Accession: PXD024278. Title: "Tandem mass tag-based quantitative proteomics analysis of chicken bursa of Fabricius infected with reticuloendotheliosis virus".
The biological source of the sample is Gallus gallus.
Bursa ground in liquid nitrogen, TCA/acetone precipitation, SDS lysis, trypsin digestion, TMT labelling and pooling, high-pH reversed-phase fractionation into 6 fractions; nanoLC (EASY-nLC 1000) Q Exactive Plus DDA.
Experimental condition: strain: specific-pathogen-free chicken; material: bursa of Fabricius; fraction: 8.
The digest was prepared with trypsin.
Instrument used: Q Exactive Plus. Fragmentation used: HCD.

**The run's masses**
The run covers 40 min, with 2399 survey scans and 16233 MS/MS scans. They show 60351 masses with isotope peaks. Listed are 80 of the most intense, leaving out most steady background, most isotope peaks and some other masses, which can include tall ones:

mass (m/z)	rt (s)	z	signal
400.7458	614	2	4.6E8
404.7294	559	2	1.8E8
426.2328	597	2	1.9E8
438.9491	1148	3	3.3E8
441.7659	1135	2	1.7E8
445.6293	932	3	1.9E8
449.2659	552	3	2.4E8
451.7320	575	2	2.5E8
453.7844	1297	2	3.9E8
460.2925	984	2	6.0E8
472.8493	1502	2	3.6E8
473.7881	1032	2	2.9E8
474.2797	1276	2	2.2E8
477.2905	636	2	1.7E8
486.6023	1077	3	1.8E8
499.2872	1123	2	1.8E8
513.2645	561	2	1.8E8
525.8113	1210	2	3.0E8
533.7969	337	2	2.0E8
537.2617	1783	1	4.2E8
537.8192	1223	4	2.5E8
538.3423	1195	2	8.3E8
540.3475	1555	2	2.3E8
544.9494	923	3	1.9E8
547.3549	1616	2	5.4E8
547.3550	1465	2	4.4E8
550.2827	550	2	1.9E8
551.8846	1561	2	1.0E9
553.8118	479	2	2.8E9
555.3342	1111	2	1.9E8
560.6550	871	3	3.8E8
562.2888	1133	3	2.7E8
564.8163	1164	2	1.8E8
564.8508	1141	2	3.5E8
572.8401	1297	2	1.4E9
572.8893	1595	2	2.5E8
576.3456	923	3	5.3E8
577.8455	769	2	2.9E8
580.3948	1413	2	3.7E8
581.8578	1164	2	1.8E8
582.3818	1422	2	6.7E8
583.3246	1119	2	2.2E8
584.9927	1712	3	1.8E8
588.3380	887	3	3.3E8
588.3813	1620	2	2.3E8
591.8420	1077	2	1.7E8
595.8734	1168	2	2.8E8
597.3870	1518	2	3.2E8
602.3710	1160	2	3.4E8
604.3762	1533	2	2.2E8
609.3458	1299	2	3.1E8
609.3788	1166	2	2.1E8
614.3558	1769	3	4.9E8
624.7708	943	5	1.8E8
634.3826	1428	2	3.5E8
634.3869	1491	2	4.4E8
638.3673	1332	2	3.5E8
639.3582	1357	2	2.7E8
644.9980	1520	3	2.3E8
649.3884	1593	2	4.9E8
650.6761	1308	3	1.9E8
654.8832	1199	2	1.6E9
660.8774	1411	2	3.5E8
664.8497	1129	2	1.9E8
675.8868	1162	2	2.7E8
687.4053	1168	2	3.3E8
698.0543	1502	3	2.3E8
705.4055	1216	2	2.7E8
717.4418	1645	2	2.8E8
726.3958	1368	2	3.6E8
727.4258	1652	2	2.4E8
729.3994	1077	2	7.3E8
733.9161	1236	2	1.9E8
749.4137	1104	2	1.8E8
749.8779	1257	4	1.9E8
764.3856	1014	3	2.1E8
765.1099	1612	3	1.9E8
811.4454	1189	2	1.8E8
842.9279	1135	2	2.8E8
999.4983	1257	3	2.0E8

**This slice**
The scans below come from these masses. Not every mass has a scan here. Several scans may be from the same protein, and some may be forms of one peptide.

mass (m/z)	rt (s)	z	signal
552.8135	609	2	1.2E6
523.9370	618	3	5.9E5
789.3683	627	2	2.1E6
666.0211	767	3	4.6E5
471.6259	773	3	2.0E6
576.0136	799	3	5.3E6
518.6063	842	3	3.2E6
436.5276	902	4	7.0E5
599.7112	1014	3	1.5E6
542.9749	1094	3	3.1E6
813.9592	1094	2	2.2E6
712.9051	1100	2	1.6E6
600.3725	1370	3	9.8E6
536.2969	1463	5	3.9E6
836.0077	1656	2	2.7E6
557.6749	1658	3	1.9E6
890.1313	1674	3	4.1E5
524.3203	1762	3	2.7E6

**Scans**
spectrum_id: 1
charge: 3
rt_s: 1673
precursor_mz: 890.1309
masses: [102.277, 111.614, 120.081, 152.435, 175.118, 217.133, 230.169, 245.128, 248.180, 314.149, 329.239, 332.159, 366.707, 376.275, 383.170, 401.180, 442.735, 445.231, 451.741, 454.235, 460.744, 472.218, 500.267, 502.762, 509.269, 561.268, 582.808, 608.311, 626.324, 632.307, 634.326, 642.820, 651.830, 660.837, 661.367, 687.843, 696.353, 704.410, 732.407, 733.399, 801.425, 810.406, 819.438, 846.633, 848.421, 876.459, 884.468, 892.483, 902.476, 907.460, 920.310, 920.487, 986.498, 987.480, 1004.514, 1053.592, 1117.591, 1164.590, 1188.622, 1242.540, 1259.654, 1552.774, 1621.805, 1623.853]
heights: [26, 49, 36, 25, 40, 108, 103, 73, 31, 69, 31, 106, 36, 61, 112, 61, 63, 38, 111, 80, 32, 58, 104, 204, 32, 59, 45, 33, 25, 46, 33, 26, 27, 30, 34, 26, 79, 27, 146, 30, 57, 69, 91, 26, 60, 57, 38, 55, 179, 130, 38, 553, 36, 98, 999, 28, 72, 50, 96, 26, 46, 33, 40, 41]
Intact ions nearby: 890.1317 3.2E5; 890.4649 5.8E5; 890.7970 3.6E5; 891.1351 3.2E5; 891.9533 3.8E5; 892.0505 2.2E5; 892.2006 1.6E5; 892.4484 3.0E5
Interpretation: [TMT6plex]-VTSSGASTPFSSAAALPPGSYASLGR 99%
Source protein: Cytoplasmic linker associated protein 1 (CLASP1, A0A8V0ZK62)
Peak annotations: 1004.514 is y10, 920.487 is b8, 502.762 is y10++, 902.476 is b8-H2O, 732.407 is b6, 907.460 is y9, 217.133 is int(PF-CO), 332.159 is int(PFS), 230.169 is whole tag, 987.480 is y10-NH3, 1188.622 is y12, 819.438 is b7, 454.235 is y9++, 245.128 is int(PF), 1117.591 is y11, 810.406 is y8, 314.149 is int(PFS-H2O), 561.268 is int(PFSSAA), 801.425 is b7-H2O, 1164.590 is b10, 1259.654 is y13, 175.118 is y1, 445.231 is y9-H2O++, 884.468 is parent-NH3+++, 120.081 is imm(F), 986.498 is y10-H2O, 661.367 is b5, 329.239 is b1, 704.410 is a6

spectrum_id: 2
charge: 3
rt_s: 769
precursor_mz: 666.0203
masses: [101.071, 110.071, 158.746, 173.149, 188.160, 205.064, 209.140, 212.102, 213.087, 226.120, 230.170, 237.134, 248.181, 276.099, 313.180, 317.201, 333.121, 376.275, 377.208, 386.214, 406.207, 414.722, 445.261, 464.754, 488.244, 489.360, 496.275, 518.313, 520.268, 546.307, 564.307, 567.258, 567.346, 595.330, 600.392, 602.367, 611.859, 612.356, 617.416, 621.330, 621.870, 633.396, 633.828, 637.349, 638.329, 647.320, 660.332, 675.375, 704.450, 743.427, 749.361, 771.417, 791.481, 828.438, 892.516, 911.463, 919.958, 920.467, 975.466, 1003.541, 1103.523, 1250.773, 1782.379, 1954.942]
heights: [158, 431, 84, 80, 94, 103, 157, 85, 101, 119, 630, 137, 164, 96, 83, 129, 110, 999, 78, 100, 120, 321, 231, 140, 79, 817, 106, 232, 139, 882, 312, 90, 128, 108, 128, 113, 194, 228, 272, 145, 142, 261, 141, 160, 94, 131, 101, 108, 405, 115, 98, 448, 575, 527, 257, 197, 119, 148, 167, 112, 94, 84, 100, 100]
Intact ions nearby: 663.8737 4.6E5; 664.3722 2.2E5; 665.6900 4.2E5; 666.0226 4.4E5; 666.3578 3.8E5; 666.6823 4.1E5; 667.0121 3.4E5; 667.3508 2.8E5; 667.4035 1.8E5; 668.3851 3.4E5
Interpretation: [TMT6plex]-TNTPQGM[Oxidation]QTSSQLK[TMT6plex] via the M+1 peak 50% or [TMT6plex]-TNTPQGM[Oxidation]Q[Deamidated]TSSQLK[TMT6plex] 35%
The 1 Da shift has two readings: isotope or deamidation.
Source protein: Cyclin dependent kinase 13 (CDK13, A0A8V0Z3K4)
Peak annotations, assuming the first: 376.275 is y1, 546.307 is b3, 489.360 is y2, 230.170 is whole tag, 791.481 is y5, 828.438 is b6, 771.417 is b5, 704.450 is y4, 617.416 is y3, 518.313 is a3, 445.261 is b2, 975.466 is b7, 101.071 is imm(Q), 600.392 is y3-NH3, 226.120 is int(PQ), 743.427 is a5, 333.121 is int(QGM[Oxidation]), 205.064 is int(GM[Oxidation]), 276.099 is int(M[Oxidation]Q), 1103.523 is b8

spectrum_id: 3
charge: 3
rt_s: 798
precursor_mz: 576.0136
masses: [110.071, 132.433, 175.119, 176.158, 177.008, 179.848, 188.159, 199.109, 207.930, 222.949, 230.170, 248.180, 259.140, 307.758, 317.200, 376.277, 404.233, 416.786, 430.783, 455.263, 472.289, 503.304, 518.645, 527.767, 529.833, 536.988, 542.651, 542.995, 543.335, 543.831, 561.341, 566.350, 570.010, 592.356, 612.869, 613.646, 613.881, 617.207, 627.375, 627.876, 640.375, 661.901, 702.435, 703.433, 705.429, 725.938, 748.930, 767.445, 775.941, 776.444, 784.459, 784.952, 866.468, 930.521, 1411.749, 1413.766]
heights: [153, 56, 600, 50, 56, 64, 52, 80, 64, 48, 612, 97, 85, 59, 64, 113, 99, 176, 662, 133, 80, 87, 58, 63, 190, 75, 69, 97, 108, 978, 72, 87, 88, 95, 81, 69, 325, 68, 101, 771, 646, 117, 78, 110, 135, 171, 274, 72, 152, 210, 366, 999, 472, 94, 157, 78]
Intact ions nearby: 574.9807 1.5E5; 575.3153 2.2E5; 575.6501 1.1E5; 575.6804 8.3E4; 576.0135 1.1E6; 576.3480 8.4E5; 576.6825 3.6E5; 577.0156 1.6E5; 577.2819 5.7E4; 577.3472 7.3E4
Interpretation: [TMT6plex]-SSVK[TMT6plex]PEPAPVTR 99%
Source protein: APC regulator of WNT signaling pathway (APC, A0A1D5PC88)
Peak annotations: 543.831 is b6++, 627.876 is b8++, 430.783 is b4++, 640.375 is y6, 230.170 is whole tag, 175.119 is y1, 866.468 is y8, 725.938 is b10++, 705.429 is y11++, 455.263 is y4-NH3, 661.901 is y10++, 404.233 is b2, 592.356 is b7++, 570.010 is parent-H2O+++, 503.304 is b3, 259.140 is y2-NH3, 472.289 is y4, 767.445 is b11-H2O++, 317.200 is b1

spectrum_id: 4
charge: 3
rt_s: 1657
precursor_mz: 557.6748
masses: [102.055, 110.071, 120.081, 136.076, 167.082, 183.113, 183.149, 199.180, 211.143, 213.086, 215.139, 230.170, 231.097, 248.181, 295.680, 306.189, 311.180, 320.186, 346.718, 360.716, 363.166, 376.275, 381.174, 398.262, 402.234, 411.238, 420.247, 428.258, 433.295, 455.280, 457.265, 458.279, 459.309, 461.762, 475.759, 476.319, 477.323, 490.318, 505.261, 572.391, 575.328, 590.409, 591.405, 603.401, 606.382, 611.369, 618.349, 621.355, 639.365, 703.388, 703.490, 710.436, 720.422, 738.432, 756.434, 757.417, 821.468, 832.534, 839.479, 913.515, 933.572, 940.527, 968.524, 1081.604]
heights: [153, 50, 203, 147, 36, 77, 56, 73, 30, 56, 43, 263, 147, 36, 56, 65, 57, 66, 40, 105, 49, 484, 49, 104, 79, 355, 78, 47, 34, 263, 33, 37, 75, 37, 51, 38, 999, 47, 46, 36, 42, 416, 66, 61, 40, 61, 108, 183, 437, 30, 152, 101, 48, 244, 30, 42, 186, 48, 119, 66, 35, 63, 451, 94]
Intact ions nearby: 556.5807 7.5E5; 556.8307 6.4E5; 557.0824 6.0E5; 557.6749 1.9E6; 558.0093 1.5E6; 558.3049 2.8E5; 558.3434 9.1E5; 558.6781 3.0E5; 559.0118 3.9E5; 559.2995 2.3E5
Interpretation: [TMT6plex]-PAGPSVTELITK[TMT6plex] 99%
Source protein: Histone H1.01 (P08284)
Peak annotations: 477.323 is y2, 376.275 is y1, 968.524 is b8, 639.365 is b5, 590.409 is y3, 455.280 is b3, 230.170 is whole tag, 738.432 is b6, 821.468 is b7-H2O, 621.355 is b5-H2O, 102.055 is imm(E), 703.490 is y4, 231.097 is int(TE), 839.479 is b7, 398.262 is b2, 710.436 is a6, 1081.604 is b9, 459.309 is y2-H2O, 940.527 is a8, 611.369 is a5, 213.086 is int(TE-H2O), 720.422 is b6-H2O, 832.534 is y5, 215.139 is int(IT), 572.391 is y3-H2O, 933.572 is y6, 457.265 is int(TELI)

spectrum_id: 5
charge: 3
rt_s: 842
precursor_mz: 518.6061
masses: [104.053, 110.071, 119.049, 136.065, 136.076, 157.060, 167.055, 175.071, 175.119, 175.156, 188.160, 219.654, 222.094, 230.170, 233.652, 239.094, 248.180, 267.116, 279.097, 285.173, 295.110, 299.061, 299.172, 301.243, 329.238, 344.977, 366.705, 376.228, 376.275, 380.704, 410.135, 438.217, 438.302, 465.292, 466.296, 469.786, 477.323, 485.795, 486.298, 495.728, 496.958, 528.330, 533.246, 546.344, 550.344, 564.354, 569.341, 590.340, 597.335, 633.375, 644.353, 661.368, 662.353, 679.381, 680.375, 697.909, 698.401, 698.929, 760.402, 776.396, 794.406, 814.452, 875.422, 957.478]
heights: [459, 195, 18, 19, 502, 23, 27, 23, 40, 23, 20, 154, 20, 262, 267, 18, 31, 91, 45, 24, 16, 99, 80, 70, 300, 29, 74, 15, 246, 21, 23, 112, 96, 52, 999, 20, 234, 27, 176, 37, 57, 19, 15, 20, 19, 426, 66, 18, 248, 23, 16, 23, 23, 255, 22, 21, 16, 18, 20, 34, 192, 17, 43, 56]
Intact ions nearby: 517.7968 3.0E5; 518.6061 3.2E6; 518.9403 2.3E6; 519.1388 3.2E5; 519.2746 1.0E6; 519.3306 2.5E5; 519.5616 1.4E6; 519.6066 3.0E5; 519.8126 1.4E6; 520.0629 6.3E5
Interpretation: [TMT6plex]-VHMYDN[Deamidated]STK[TMT6plex] 99%
Source protein: Amyloid beta A4 precursor protein-binding family B member 1-interacting protein (APBB1IP, Q5ZL23)
Peak annotations: 466.296 is b2, 136.076 is imm(Y), 104.053 is imm(M), 564.354 is y3, 329.238 is b1, 233.652 is b2++, 230.170 is whole tag, 679.381 is y4, 597.335 is b3, 376.275 is y1, 477.323 is y2, 110.071 is imm(H), 794.406 is y5, 438.217 is b5++, 438.302 is a2, 267.116 is int(MY-CO), 299.172 is b3++, 301.243 is a1, 569.341 is a3, 957.478 is y6, 279.097 is int(YD), 875.422 is b5, 495.728 is b6++, 776.396 is y5-H2O, 410.135 is int(MYD), 661.368 is y4-H2O, 662.353 is y4-NH3, 380.704 is b4++, 546.344 is y3-H2O, 760.402 is b4, 295.110 is int(MY)

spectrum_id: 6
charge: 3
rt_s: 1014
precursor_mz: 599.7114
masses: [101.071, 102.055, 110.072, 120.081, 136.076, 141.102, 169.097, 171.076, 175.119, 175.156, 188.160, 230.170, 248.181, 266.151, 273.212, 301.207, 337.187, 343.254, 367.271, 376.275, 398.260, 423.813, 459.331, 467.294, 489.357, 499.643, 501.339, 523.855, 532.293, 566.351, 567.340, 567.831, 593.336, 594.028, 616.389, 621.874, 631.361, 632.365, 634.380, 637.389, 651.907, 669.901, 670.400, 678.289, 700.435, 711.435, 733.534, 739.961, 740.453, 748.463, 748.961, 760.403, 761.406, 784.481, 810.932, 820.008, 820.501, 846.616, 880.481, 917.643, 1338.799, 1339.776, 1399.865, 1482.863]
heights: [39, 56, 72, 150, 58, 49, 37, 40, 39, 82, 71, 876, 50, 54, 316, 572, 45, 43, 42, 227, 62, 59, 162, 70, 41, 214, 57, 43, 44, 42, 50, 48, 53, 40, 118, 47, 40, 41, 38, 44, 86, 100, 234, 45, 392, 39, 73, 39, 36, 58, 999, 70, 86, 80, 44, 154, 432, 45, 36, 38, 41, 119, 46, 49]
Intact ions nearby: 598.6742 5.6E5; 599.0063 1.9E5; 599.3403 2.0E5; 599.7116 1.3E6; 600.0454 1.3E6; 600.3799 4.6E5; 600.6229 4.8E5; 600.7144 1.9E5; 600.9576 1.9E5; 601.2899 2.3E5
Interpretation: [TMT6plex]-APPAANEALK[TMT6plex]K[TMT6plex] 99%
Source protein: Dystrophin (DMD, P11533)
Peak annotations: 748.961 is y10++, 230.170 is whole tag, 301.207 is b1, 700.435 is y9++, 273.212 is a1, 376.275 is y1, 499.643 is y10+++, 459.331 is y4++, 616.389 is y7++, 651.907 is y8++, 733.534 is y2, 467.294 is y9+++, 398.260 is b2, 423.813 is y3++, 102.055 is imm(E), 266.151 is int(PPA), 141.102 is int(PA-CO), 1399.865 is y9, 846.616 is y3, 337.187 is int(PPAA), 637.389 is b5, 523.855 is y5++, 566.351 is b4, 367.271 is y2++, 594.028 is parent-NH3+++, 739.961 is y10-H2O++, 711.435 is b10++, 917.643 is y4, 169.097 is int(PA), 880.481 is b7, 740.453 is y10-NH3++

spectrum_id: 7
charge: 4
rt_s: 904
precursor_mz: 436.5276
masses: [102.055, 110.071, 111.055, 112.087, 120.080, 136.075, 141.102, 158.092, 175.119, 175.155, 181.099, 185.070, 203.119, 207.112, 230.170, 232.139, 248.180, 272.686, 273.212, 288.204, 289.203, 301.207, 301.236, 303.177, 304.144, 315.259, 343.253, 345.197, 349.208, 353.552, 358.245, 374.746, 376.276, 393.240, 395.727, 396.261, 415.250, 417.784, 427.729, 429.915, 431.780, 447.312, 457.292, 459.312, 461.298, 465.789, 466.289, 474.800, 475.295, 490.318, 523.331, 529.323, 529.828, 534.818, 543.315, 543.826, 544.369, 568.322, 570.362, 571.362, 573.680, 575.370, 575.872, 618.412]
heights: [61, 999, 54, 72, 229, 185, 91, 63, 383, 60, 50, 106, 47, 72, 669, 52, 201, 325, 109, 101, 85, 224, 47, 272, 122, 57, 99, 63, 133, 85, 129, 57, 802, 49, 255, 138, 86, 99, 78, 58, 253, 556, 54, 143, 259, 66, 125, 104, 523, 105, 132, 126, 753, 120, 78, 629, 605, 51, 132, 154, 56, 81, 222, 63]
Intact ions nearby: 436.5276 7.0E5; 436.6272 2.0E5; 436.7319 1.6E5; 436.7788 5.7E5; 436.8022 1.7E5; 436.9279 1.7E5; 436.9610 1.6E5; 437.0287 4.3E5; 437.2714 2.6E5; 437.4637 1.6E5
Interpretation: [TMT6plex]-K[TMT6plex]QFSHIPAK[TMT6plex] 99%
Source protein: Calmodulin regulated spectrin associated protein family member 2 (CAMSAP2, A0A8V0YD43)
Peak annotations: 110.071 is imm(H), 376.276 is y1, 230.170 is whole tag, 543.826 is b5++, 544.369 is y3, 447.312 is y2, 475.295 is b4++, 272.686 is y3++, 431.780 is b3++, 120.080 is imm(F), 358.245 is b2++, 466.289 is b4-H2O++, 534.818 is b5-H2O++

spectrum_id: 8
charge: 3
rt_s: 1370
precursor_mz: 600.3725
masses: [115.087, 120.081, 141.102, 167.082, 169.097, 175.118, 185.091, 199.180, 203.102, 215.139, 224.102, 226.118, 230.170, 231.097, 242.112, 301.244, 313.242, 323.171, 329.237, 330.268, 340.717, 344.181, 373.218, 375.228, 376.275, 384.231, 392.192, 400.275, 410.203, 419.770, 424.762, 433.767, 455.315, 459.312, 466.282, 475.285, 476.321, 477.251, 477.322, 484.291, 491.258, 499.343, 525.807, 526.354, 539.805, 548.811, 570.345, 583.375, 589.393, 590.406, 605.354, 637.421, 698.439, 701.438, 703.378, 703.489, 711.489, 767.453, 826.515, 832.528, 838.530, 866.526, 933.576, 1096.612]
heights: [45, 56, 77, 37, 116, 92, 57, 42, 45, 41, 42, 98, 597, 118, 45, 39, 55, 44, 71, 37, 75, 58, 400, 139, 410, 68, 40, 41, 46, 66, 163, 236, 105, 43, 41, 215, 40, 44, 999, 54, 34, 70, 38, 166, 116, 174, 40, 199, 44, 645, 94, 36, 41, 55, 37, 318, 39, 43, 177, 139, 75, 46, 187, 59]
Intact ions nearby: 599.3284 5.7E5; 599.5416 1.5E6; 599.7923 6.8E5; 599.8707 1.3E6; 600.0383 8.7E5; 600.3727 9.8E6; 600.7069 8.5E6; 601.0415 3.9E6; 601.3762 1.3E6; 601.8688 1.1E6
Against scan 4, this peptide measures about 128.09 Da heavier. The peaks in common include scan 4's y1, y2, y3, y4, y5 and y6. Moved by the same mass: scan 4's b2 to 526.354 (b3 here), b3 to 583.375 (b4 here), b5 to 767.453 (b6 here), b6 to 866.526 (b7 here), b8 to 1096.612 (b9 here).
Interpretation: K[TMT6plex]PAGPSVTELITK[TMT6plex] 90% or [TMT6plex]-KPAGPSVTELITK[TMT6plex] 10%
These differ only in where the modification sits.
Source protein: Histone H1.01 (P08284)
Peak annotations, assuming the first: 477.322 is y2, 590.406 is y3, 230.170 is whole tag, 376.275 is y1, 703.489 is y4, 433.767 is b7++, 475.285 is b8-H2O++, 583.375 is b4, 933.576 is y6, 548.811 is b9++, 526.354 is b3, 424.762 is b7-H2O++, 375.228 is b6-H2O++, 832.528 is y5, 231.097 is int(TE), 539.805 is b9-H2O++, 169.097 is int(PA), 455.315 is b2, 226.118 is int(PAG), 605.354 is b10++, 141.102 is int(PA-CO), 838.530 is a7, 340.717 is b5++, 384.231 is b6++, 1096.612 is b9, 344.181 is int(TEL), 185.091 is int(PS), 484.291 is b8++, 866.526 is b7, 410.203 is int(PAGPS), 203.102 is int(TE-CO), 242.112 is int(GPS), 323.171 is int(PAGP), 767.453 is b6, 459.312 is y2-H2O, 224.102 is int(GPS-H2O), 215.139 is int(IT), 330.268 is a1, 167.082 is int(PS-H2O)

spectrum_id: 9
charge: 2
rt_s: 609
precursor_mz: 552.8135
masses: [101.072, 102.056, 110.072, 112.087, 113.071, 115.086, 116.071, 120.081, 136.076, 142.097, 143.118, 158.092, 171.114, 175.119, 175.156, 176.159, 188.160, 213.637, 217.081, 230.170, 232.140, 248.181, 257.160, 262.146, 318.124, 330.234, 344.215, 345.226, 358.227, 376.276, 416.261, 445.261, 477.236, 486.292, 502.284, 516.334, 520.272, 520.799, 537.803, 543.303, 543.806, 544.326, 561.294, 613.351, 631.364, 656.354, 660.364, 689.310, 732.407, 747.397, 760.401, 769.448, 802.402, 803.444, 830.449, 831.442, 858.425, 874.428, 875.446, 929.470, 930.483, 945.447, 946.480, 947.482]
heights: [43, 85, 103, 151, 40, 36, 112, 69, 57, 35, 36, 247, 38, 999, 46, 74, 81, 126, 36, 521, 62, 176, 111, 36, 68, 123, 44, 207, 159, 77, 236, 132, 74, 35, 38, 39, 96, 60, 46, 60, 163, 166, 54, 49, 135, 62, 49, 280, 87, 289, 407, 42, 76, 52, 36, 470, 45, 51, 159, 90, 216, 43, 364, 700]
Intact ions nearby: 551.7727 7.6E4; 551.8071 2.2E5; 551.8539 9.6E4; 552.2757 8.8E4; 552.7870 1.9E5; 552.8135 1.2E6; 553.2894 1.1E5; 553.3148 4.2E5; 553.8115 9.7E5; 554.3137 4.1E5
Interpretation: [TMT6plex]-QSVSEAVR 99%
Source protein: Dedicator of cytokinesis 11 (DOCK11, A0A8V0YI06)
Peak annotations: 175.119 is y1, 230.170 is whole tag, 831.442 is b6, 760.401 is b5, 747.397 is y7, 158.092 is y1-NH3, 345.226 is y3, 544.326 is b3, 543.806 is parent-H2O++, 358.227 is b1, 112.087 is imm(R-NH3), 631.364 is b4, 445.261 is b2, 330.234 is a1, 257.160 is y2-NH3, 732.407 is a5, 102.056 is imm(E), 561.294 is y5, 803.444 is a6, 613.351 is b4-H2O, 660.364 is y6, 101.072 is imm(Q), 516.334 is a3, 171.114 is int(AV), 143.118 is int(AV-CO), 217.081 is int(SE)

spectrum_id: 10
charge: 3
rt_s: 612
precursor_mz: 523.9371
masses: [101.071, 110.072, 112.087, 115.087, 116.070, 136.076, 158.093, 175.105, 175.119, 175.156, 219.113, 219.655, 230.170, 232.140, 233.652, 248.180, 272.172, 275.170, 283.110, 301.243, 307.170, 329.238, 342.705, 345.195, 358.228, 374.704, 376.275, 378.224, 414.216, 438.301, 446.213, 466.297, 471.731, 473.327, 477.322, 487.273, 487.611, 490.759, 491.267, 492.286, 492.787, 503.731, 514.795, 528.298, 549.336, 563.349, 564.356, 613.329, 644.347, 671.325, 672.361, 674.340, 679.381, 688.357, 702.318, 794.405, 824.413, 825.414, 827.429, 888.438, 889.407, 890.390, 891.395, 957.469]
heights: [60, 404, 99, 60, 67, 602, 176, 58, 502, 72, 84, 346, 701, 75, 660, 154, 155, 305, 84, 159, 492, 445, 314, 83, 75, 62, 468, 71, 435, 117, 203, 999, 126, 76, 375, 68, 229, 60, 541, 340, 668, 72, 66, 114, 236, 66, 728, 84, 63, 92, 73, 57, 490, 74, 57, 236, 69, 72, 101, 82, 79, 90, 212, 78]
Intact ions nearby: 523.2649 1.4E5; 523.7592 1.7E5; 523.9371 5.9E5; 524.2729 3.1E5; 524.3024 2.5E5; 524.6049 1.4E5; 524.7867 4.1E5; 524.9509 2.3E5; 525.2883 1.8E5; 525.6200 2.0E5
Compared with scan 5, the neutral mass is about 15.99 Da heavier. The peaks in common include that scan's b2, b2++, y1, y2, y3, y4, y5 and y6. Shifted by that mass, divided by the ion's charge: that scan's b3 to 613.329, b3++ to 307.170, b5++ to 446.213, b6++ to 503.731.
Interpretation: [TMT6plex]-VHM[Oxidation]YDN[Deamidated]STK[TMT6plex] 99%
Source protein: Amyloid beta A4 precursor protein-binding family B member 1-interacting protein (APBB1IP, Q5ZL23)
Peak annotations: 466.297 is b2, 564.356 is y3, 230.170 is whole tag, 233.652 is b2++, 136.076 is imm(Y), 307.170 is b3++, 679.381 is y4, 376.275 is y1, 329.238 is b1, 110.072 is imm(H), 477.322 is y2, 794.405 is y5, 549.336 is b3-CH4SO, 446.213 is b5++, 301.243 is a1, 438.301 is a2, 827.429 is b5-CH4SO, 613.329 is b3, 957.469 is y6, 503.731 is b6++

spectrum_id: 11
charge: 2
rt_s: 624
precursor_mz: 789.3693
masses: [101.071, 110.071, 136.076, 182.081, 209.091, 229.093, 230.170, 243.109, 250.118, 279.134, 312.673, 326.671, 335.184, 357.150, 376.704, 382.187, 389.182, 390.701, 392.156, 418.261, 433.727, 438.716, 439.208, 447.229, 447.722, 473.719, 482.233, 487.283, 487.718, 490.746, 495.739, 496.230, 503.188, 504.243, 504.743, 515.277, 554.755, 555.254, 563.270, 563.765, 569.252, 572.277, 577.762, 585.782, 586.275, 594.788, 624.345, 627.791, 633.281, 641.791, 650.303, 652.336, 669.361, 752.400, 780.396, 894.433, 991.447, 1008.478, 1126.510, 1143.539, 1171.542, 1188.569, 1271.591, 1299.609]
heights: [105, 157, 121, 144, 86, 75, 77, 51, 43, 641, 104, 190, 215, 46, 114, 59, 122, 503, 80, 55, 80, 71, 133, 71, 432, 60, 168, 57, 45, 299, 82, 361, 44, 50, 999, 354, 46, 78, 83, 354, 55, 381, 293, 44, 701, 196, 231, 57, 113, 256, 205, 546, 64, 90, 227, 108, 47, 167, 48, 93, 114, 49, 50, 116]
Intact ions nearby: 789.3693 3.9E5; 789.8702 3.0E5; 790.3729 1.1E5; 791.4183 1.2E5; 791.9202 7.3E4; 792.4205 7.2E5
Interpretation: [TMT6plex]-GGGNHQNNYQPY 99%
Source protein: Heterogeneous nuclear ribonucleoprotein D-like (HNRNPDL, Q5ZI72)
Peak annotations: 504.743 is b8++, 586.275 is b9++, 279.134 is y2, 652.336 is b5, 390.701 is b6++, 447.722 is b7++, 496.230 is b8-NH3++, 515.277 is b4, 577.762 is b9-NH3++, 641.791 is b10-NH3++, 624.345 is a5, 780.396 is b6, 650.303 is b10++, 1008.478 is b8, 110.071 is imm(H), 182.081 is y1, 439.208 is b7-NH3++, 389.182 is y3-H2O, 136.076 is imm(Y), 1299.609 is b10, 1171.542 is b9, 894.433 is b7, 101.071 is imm(Q), 752.400 is a6, 495.739 is b8-H2O++, 392.156 is int(NNY), 230.170 is whole tag, 229.093 is int(NN), 438.716 is b7-H2O++, 382.187 is b6-NH3++, 487.283 is a4, 243.109 is int(QN), 991.447 is b8-NH3, 357.150 is int(QNN)

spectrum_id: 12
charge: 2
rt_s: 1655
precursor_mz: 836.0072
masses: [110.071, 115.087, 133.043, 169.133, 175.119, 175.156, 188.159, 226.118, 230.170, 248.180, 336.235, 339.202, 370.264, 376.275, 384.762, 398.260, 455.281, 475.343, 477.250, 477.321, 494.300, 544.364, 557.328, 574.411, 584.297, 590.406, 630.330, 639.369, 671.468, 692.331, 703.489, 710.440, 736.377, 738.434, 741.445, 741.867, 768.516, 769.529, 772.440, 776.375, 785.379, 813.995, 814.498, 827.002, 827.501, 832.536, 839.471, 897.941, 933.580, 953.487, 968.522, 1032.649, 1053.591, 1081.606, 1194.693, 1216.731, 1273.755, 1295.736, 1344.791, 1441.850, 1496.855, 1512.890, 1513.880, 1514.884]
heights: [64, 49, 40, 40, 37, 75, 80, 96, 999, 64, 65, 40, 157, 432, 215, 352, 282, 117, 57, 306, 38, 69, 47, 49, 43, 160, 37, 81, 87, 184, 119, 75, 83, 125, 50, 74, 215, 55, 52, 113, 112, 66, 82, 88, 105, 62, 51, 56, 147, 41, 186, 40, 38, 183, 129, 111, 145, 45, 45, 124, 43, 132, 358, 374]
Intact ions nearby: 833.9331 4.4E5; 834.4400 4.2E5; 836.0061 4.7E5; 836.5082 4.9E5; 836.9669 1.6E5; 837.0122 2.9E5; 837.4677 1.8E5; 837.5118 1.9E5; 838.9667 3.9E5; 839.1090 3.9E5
The same neutral mass as scan 4, in a different charge state and at about the same time. Recurring here: that scan's b8, b9, y1, y2, y3, y4, y5 and y6.
Interpretation: [TMT6plex]-PAGPSVTELITK[TMT6plex] 99%
Source protein: Histone H1.01 (P08284)
Peak annotations: 230.170 is whole tag, 376.275 is y1, 398.260 is b2, 477.321 is y2, 455.281 is b3, 968.522 is b8, 1081.606 is b9, 590.406 is y3, 370.264 is a2, 933.580 is y6, 1273.755 is y10, 1194.693 is b10, 738.434 is b6, 703.489 is y4, 1216.731 is y9, 827.501 is parent-NH3++, 226.118 is int(AGP), 827.002 is parent-H2O++, 639.369 is b5, 710.440 is a6, 832.536 is y5, 1295.736 is b11, 1344.791 is y11, 1032.649 is y7

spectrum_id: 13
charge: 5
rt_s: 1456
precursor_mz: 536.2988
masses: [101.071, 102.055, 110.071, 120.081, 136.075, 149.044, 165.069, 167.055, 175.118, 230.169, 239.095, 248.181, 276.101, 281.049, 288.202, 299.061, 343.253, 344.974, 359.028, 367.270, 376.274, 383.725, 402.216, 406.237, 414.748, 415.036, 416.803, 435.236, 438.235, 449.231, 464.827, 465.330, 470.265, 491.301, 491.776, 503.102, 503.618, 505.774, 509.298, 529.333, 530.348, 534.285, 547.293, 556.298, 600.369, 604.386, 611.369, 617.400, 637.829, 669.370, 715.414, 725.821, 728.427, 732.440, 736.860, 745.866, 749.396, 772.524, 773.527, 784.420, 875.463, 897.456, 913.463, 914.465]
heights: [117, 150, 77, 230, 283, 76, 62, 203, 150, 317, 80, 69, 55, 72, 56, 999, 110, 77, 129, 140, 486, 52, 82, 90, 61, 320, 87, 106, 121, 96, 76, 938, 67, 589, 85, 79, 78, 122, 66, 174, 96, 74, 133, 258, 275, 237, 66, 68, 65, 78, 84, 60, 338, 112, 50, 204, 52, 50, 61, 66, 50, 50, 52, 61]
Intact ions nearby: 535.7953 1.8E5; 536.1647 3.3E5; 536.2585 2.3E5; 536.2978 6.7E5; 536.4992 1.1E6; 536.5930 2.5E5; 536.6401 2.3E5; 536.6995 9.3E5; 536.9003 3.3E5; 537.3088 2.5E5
Interpretation: [TMT6plex]-RGFC[Carbamidomethyl]FITYTDEEPVK[TMT6plex]K[TMT6plex] 99%
Source protein: Heterogeneous nuclear ribonucleoprotein D-like (HNRNPDL, Q5ZI72)
Peak annotations: 465.330 is y4++, 376.274 is y1, 230.169 is whole tag, 136.075 is imm(Y), 556.298 is b7++, 120.081 is imm(F), 745.866 is b10++, 102.055 is imm(E), 367.270 is y2++, 547.293 is b7-H2O++, 505.774 is b6++, 449.231 is b5++, 416.803 is y3++, 637.829 is b8++, 897.456 is b5, 736.860 is b10-H2O++

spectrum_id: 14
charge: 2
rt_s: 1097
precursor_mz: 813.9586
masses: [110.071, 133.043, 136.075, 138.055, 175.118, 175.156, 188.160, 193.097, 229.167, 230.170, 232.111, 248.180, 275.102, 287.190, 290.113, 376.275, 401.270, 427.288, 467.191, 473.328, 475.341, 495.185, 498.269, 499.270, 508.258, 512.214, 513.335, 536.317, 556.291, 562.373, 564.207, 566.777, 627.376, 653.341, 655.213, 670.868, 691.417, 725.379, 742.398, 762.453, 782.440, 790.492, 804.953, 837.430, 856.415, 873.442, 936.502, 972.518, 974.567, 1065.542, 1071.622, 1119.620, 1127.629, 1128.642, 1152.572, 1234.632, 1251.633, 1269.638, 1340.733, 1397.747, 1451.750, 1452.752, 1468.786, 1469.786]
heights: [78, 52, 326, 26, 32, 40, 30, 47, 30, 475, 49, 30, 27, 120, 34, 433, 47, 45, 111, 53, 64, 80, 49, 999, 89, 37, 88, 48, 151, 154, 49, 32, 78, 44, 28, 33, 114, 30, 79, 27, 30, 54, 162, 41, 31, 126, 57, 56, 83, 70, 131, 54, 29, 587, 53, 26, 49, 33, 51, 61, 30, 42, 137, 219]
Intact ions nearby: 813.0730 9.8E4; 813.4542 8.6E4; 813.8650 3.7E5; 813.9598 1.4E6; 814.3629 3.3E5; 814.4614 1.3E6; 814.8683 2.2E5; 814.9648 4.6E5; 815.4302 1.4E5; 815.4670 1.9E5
Interpretation: [TMT6plex]-GPDGPPSVESVK[TMT6plex] 99%
Source protein: Protein phosphatase 1A (PPM1A, A0A8V0YY86)
Peak annotations: 499.270 is b3, 1128.642 is y9, 230.170 is whole tag, 376.275 is y1, 804.953 is parent-H2O++, 562.373 is y3, 556.291 is b4, 1071.622 is y8, 287.190 is b1, 691.417 is y4, 974.567 is y7, 1065.542 is b9, 475.341 is y2, 936.502 is b8, 790.492 is y5, 1152.572 is b10, 1340.733 is y11, 1251.633 is b11, 536.317 is y8++, 653.341 is b5, 837.430 is b7, 670.868 is y11++

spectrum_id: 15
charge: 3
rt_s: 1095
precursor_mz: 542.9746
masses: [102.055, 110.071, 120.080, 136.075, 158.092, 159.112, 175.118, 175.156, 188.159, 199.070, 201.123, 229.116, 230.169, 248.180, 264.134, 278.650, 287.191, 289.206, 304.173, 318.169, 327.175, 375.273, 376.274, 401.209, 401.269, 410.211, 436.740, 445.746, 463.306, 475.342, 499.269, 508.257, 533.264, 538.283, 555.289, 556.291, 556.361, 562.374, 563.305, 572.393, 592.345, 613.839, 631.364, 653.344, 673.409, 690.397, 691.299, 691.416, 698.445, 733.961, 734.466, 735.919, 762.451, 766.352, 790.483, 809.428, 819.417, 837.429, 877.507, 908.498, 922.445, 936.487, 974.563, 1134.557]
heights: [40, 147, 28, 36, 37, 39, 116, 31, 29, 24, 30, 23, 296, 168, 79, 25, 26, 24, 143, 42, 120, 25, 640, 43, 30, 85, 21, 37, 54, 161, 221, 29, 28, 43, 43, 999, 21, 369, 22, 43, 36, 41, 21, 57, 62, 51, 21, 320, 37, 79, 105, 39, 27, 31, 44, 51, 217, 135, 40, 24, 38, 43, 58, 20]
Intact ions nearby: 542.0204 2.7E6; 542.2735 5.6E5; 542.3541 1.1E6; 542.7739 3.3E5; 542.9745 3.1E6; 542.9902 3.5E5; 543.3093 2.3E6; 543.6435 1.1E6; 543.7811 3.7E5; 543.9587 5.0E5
Same neutral mass as scan 14, in a different charge state and at about the same time. Recurring here: scan 14's b7, b8, y1, y2, y3, y4, y5 and y7.
Interpretation: [TMT6plex]-GPDGPPSVESVK[TMT6plex] 99%
Source protein: Protein phosphatase 1A (PPM1A, A0A8V0YY86)
Peak annotations: 556.291 is b4, 376.274 is y1, 562.374 is y3, 691.416 is y4, 230.169 is whole tag, 499.269 is b3, 819.417 is b7-H2O, 475.342 is y2, 837.429 is b7, 673.409 is y4-H2O, 974.563 is y7, 653.344 is b5, 809.428 is a7, 790.483 is y5, 538.283 is b4-H2O, 936.487 is b8, 102.055 is imm(E), 201.123 is int(VE-CO), 287.191 is b1, 908.498 is a8, 229.116 is int(VE), 1134.557 is b10-H2O

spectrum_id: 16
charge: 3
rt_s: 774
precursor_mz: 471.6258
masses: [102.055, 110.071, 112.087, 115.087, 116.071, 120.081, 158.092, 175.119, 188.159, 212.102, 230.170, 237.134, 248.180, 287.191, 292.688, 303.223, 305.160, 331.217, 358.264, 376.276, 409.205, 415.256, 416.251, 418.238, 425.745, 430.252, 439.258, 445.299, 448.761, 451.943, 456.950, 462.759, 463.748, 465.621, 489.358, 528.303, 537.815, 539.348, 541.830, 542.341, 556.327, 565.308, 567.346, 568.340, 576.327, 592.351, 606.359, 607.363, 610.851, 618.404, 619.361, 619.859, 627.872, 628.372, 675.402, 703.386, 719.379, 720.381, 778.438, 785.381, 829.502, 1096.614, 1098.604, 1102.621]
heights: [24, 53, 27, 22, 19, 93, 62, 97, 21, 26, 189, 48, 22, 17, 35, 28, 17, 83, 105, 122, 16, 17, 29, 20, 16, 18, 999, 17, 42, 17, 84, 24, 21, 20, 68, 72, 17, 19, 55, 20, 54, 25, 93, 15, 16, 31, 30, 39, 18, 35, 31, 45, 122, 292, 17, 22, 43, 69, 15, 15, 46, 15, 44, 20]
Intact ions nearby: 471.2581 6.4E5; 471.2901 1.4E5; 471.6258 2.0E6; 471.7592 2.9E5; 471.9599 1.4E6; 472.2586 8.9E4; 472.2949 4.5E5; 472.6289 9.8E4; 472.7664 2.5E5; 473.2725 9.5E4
Interpretation: [TMT6plex]-TPRPNELK[TMT6plex] 99%
Source protein: Calmodulin regulated spectrin associated protein family member 2 (CAMSAP2, A0A8V0YD43)
Peak annotations: 230.170 is whole tag, 376.276 is y1, 358.264 is y1-H2O, 567.346 is b3-NH3, 331.217 is b1, 489.358 is y2, 541.830 is y7++, 829.502 is y5, 618.404 is y3, 292.688 is b3++, 303.223 is a1, 112.087 is imm(R-NH3), 102.055 is imm(E), 462.759 is b6++, 465.621 is parent-H2O+++, 415.256 is y5++, 778.438 is b5-NH3

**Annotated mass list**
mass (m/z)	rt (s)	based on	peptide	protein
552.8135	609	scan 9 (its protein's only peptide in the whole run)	[TMT6plex]-QSVSEAVR	DOCK11 (rests on one peptide)
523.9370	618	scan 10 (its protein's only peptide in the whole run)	[TMT6plex]-VHM[Oxidation]YDN[Deamidated]STK[TMT6plex]	APBB1IP (rests on one peptide)
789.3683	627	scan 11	[TMT6plex]-GGGNHQNNYQPY	HNRNPDL
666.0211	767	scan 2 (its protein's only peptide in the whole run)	[TMT6plex]-TNTPQGM[Oxidation]QTSSQLK[TMT6plex] via the M+1 peak (uncertain)	CDK13 (rests on one peptide)
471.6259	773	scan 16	[TMT6plex]-TPRPNELK[TMT6plex]	CAMSAP2
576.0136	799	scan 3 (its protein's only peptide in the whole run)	[TMT6plex]-SSVK[TMT6plex]PEPAPVTR	APC (rests on one peptide)
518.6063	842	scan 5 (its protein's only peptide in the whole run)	[TMT6plex]-VHMYDN[Deamidated]STK[TMT6plex]	APBB1IP (rests on one peptide)
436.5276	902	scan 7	[TMT6plex]-K[TMT6plex]QFSHIPAK[TMT6plex]	CAMSAP2
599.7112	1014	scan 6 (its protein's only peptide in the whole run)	[TMT6plex]-APPAANEALK[TMT6plex]K[TMT6plex]	DMD (rests on one peptide)
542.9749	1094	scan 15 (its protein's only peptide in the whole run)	[TMT6plex]-GPDGPPSVESVK[TMT6plex]	PPM1A (rests on one peptide)
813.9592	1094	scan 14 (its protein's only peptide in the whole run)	[TMT6plex]-GPDGPPSVESVK[TMT6plex]	PPM1A (rests on one peptide)
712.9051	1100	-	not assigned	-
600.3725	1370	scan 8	K[TMT6plex]PAGPSVTELITK[TMT6plex] (site uncertain)	Histone H1.01 (P08284)
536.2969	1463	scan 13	[TMT6plex]-RGFC[Carbamidomethyl]FITYTDEEPVK[TMT6plex]K[TMT6plex]	HNRNPDL
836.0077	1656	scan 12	[TMT6plex]-PAGPSVTELITK[TMT6plex]	Histone H1.01 (P08284)
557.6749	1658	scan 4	[TMT6plex]-PAGPSVTELITK[TMT6plex]	Histone H1.01 (P08284)
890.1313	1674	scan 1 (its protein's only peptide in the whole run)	[TMT6plex]-VTSSGASTPFSSAAALPPGSYASLGR	CLASP1 (rests on one peptide)
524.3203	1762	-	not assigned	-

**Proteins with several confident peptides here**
- Scans 4, 8 and 12: 2 peptides of Histone H1.01 (P08284). These scans cover residues 35-47 of its 219 residues.
- Scans 7 and 16: 2 peptides of Calmodulin regulated spectrin associated protein family member 2 (CAMSAP2, A0A8V0YD43). These scans cover residues 989-996 and 1450-1458 of its 1490 residues.
- Scans 11 and 13: 2 peptides of Heterogeneous nuclear ribonucleoprotein D-like (HNRNPDL, Q5ZI72). These scans cover residues 156-171 and 290-301 of its 301 residues.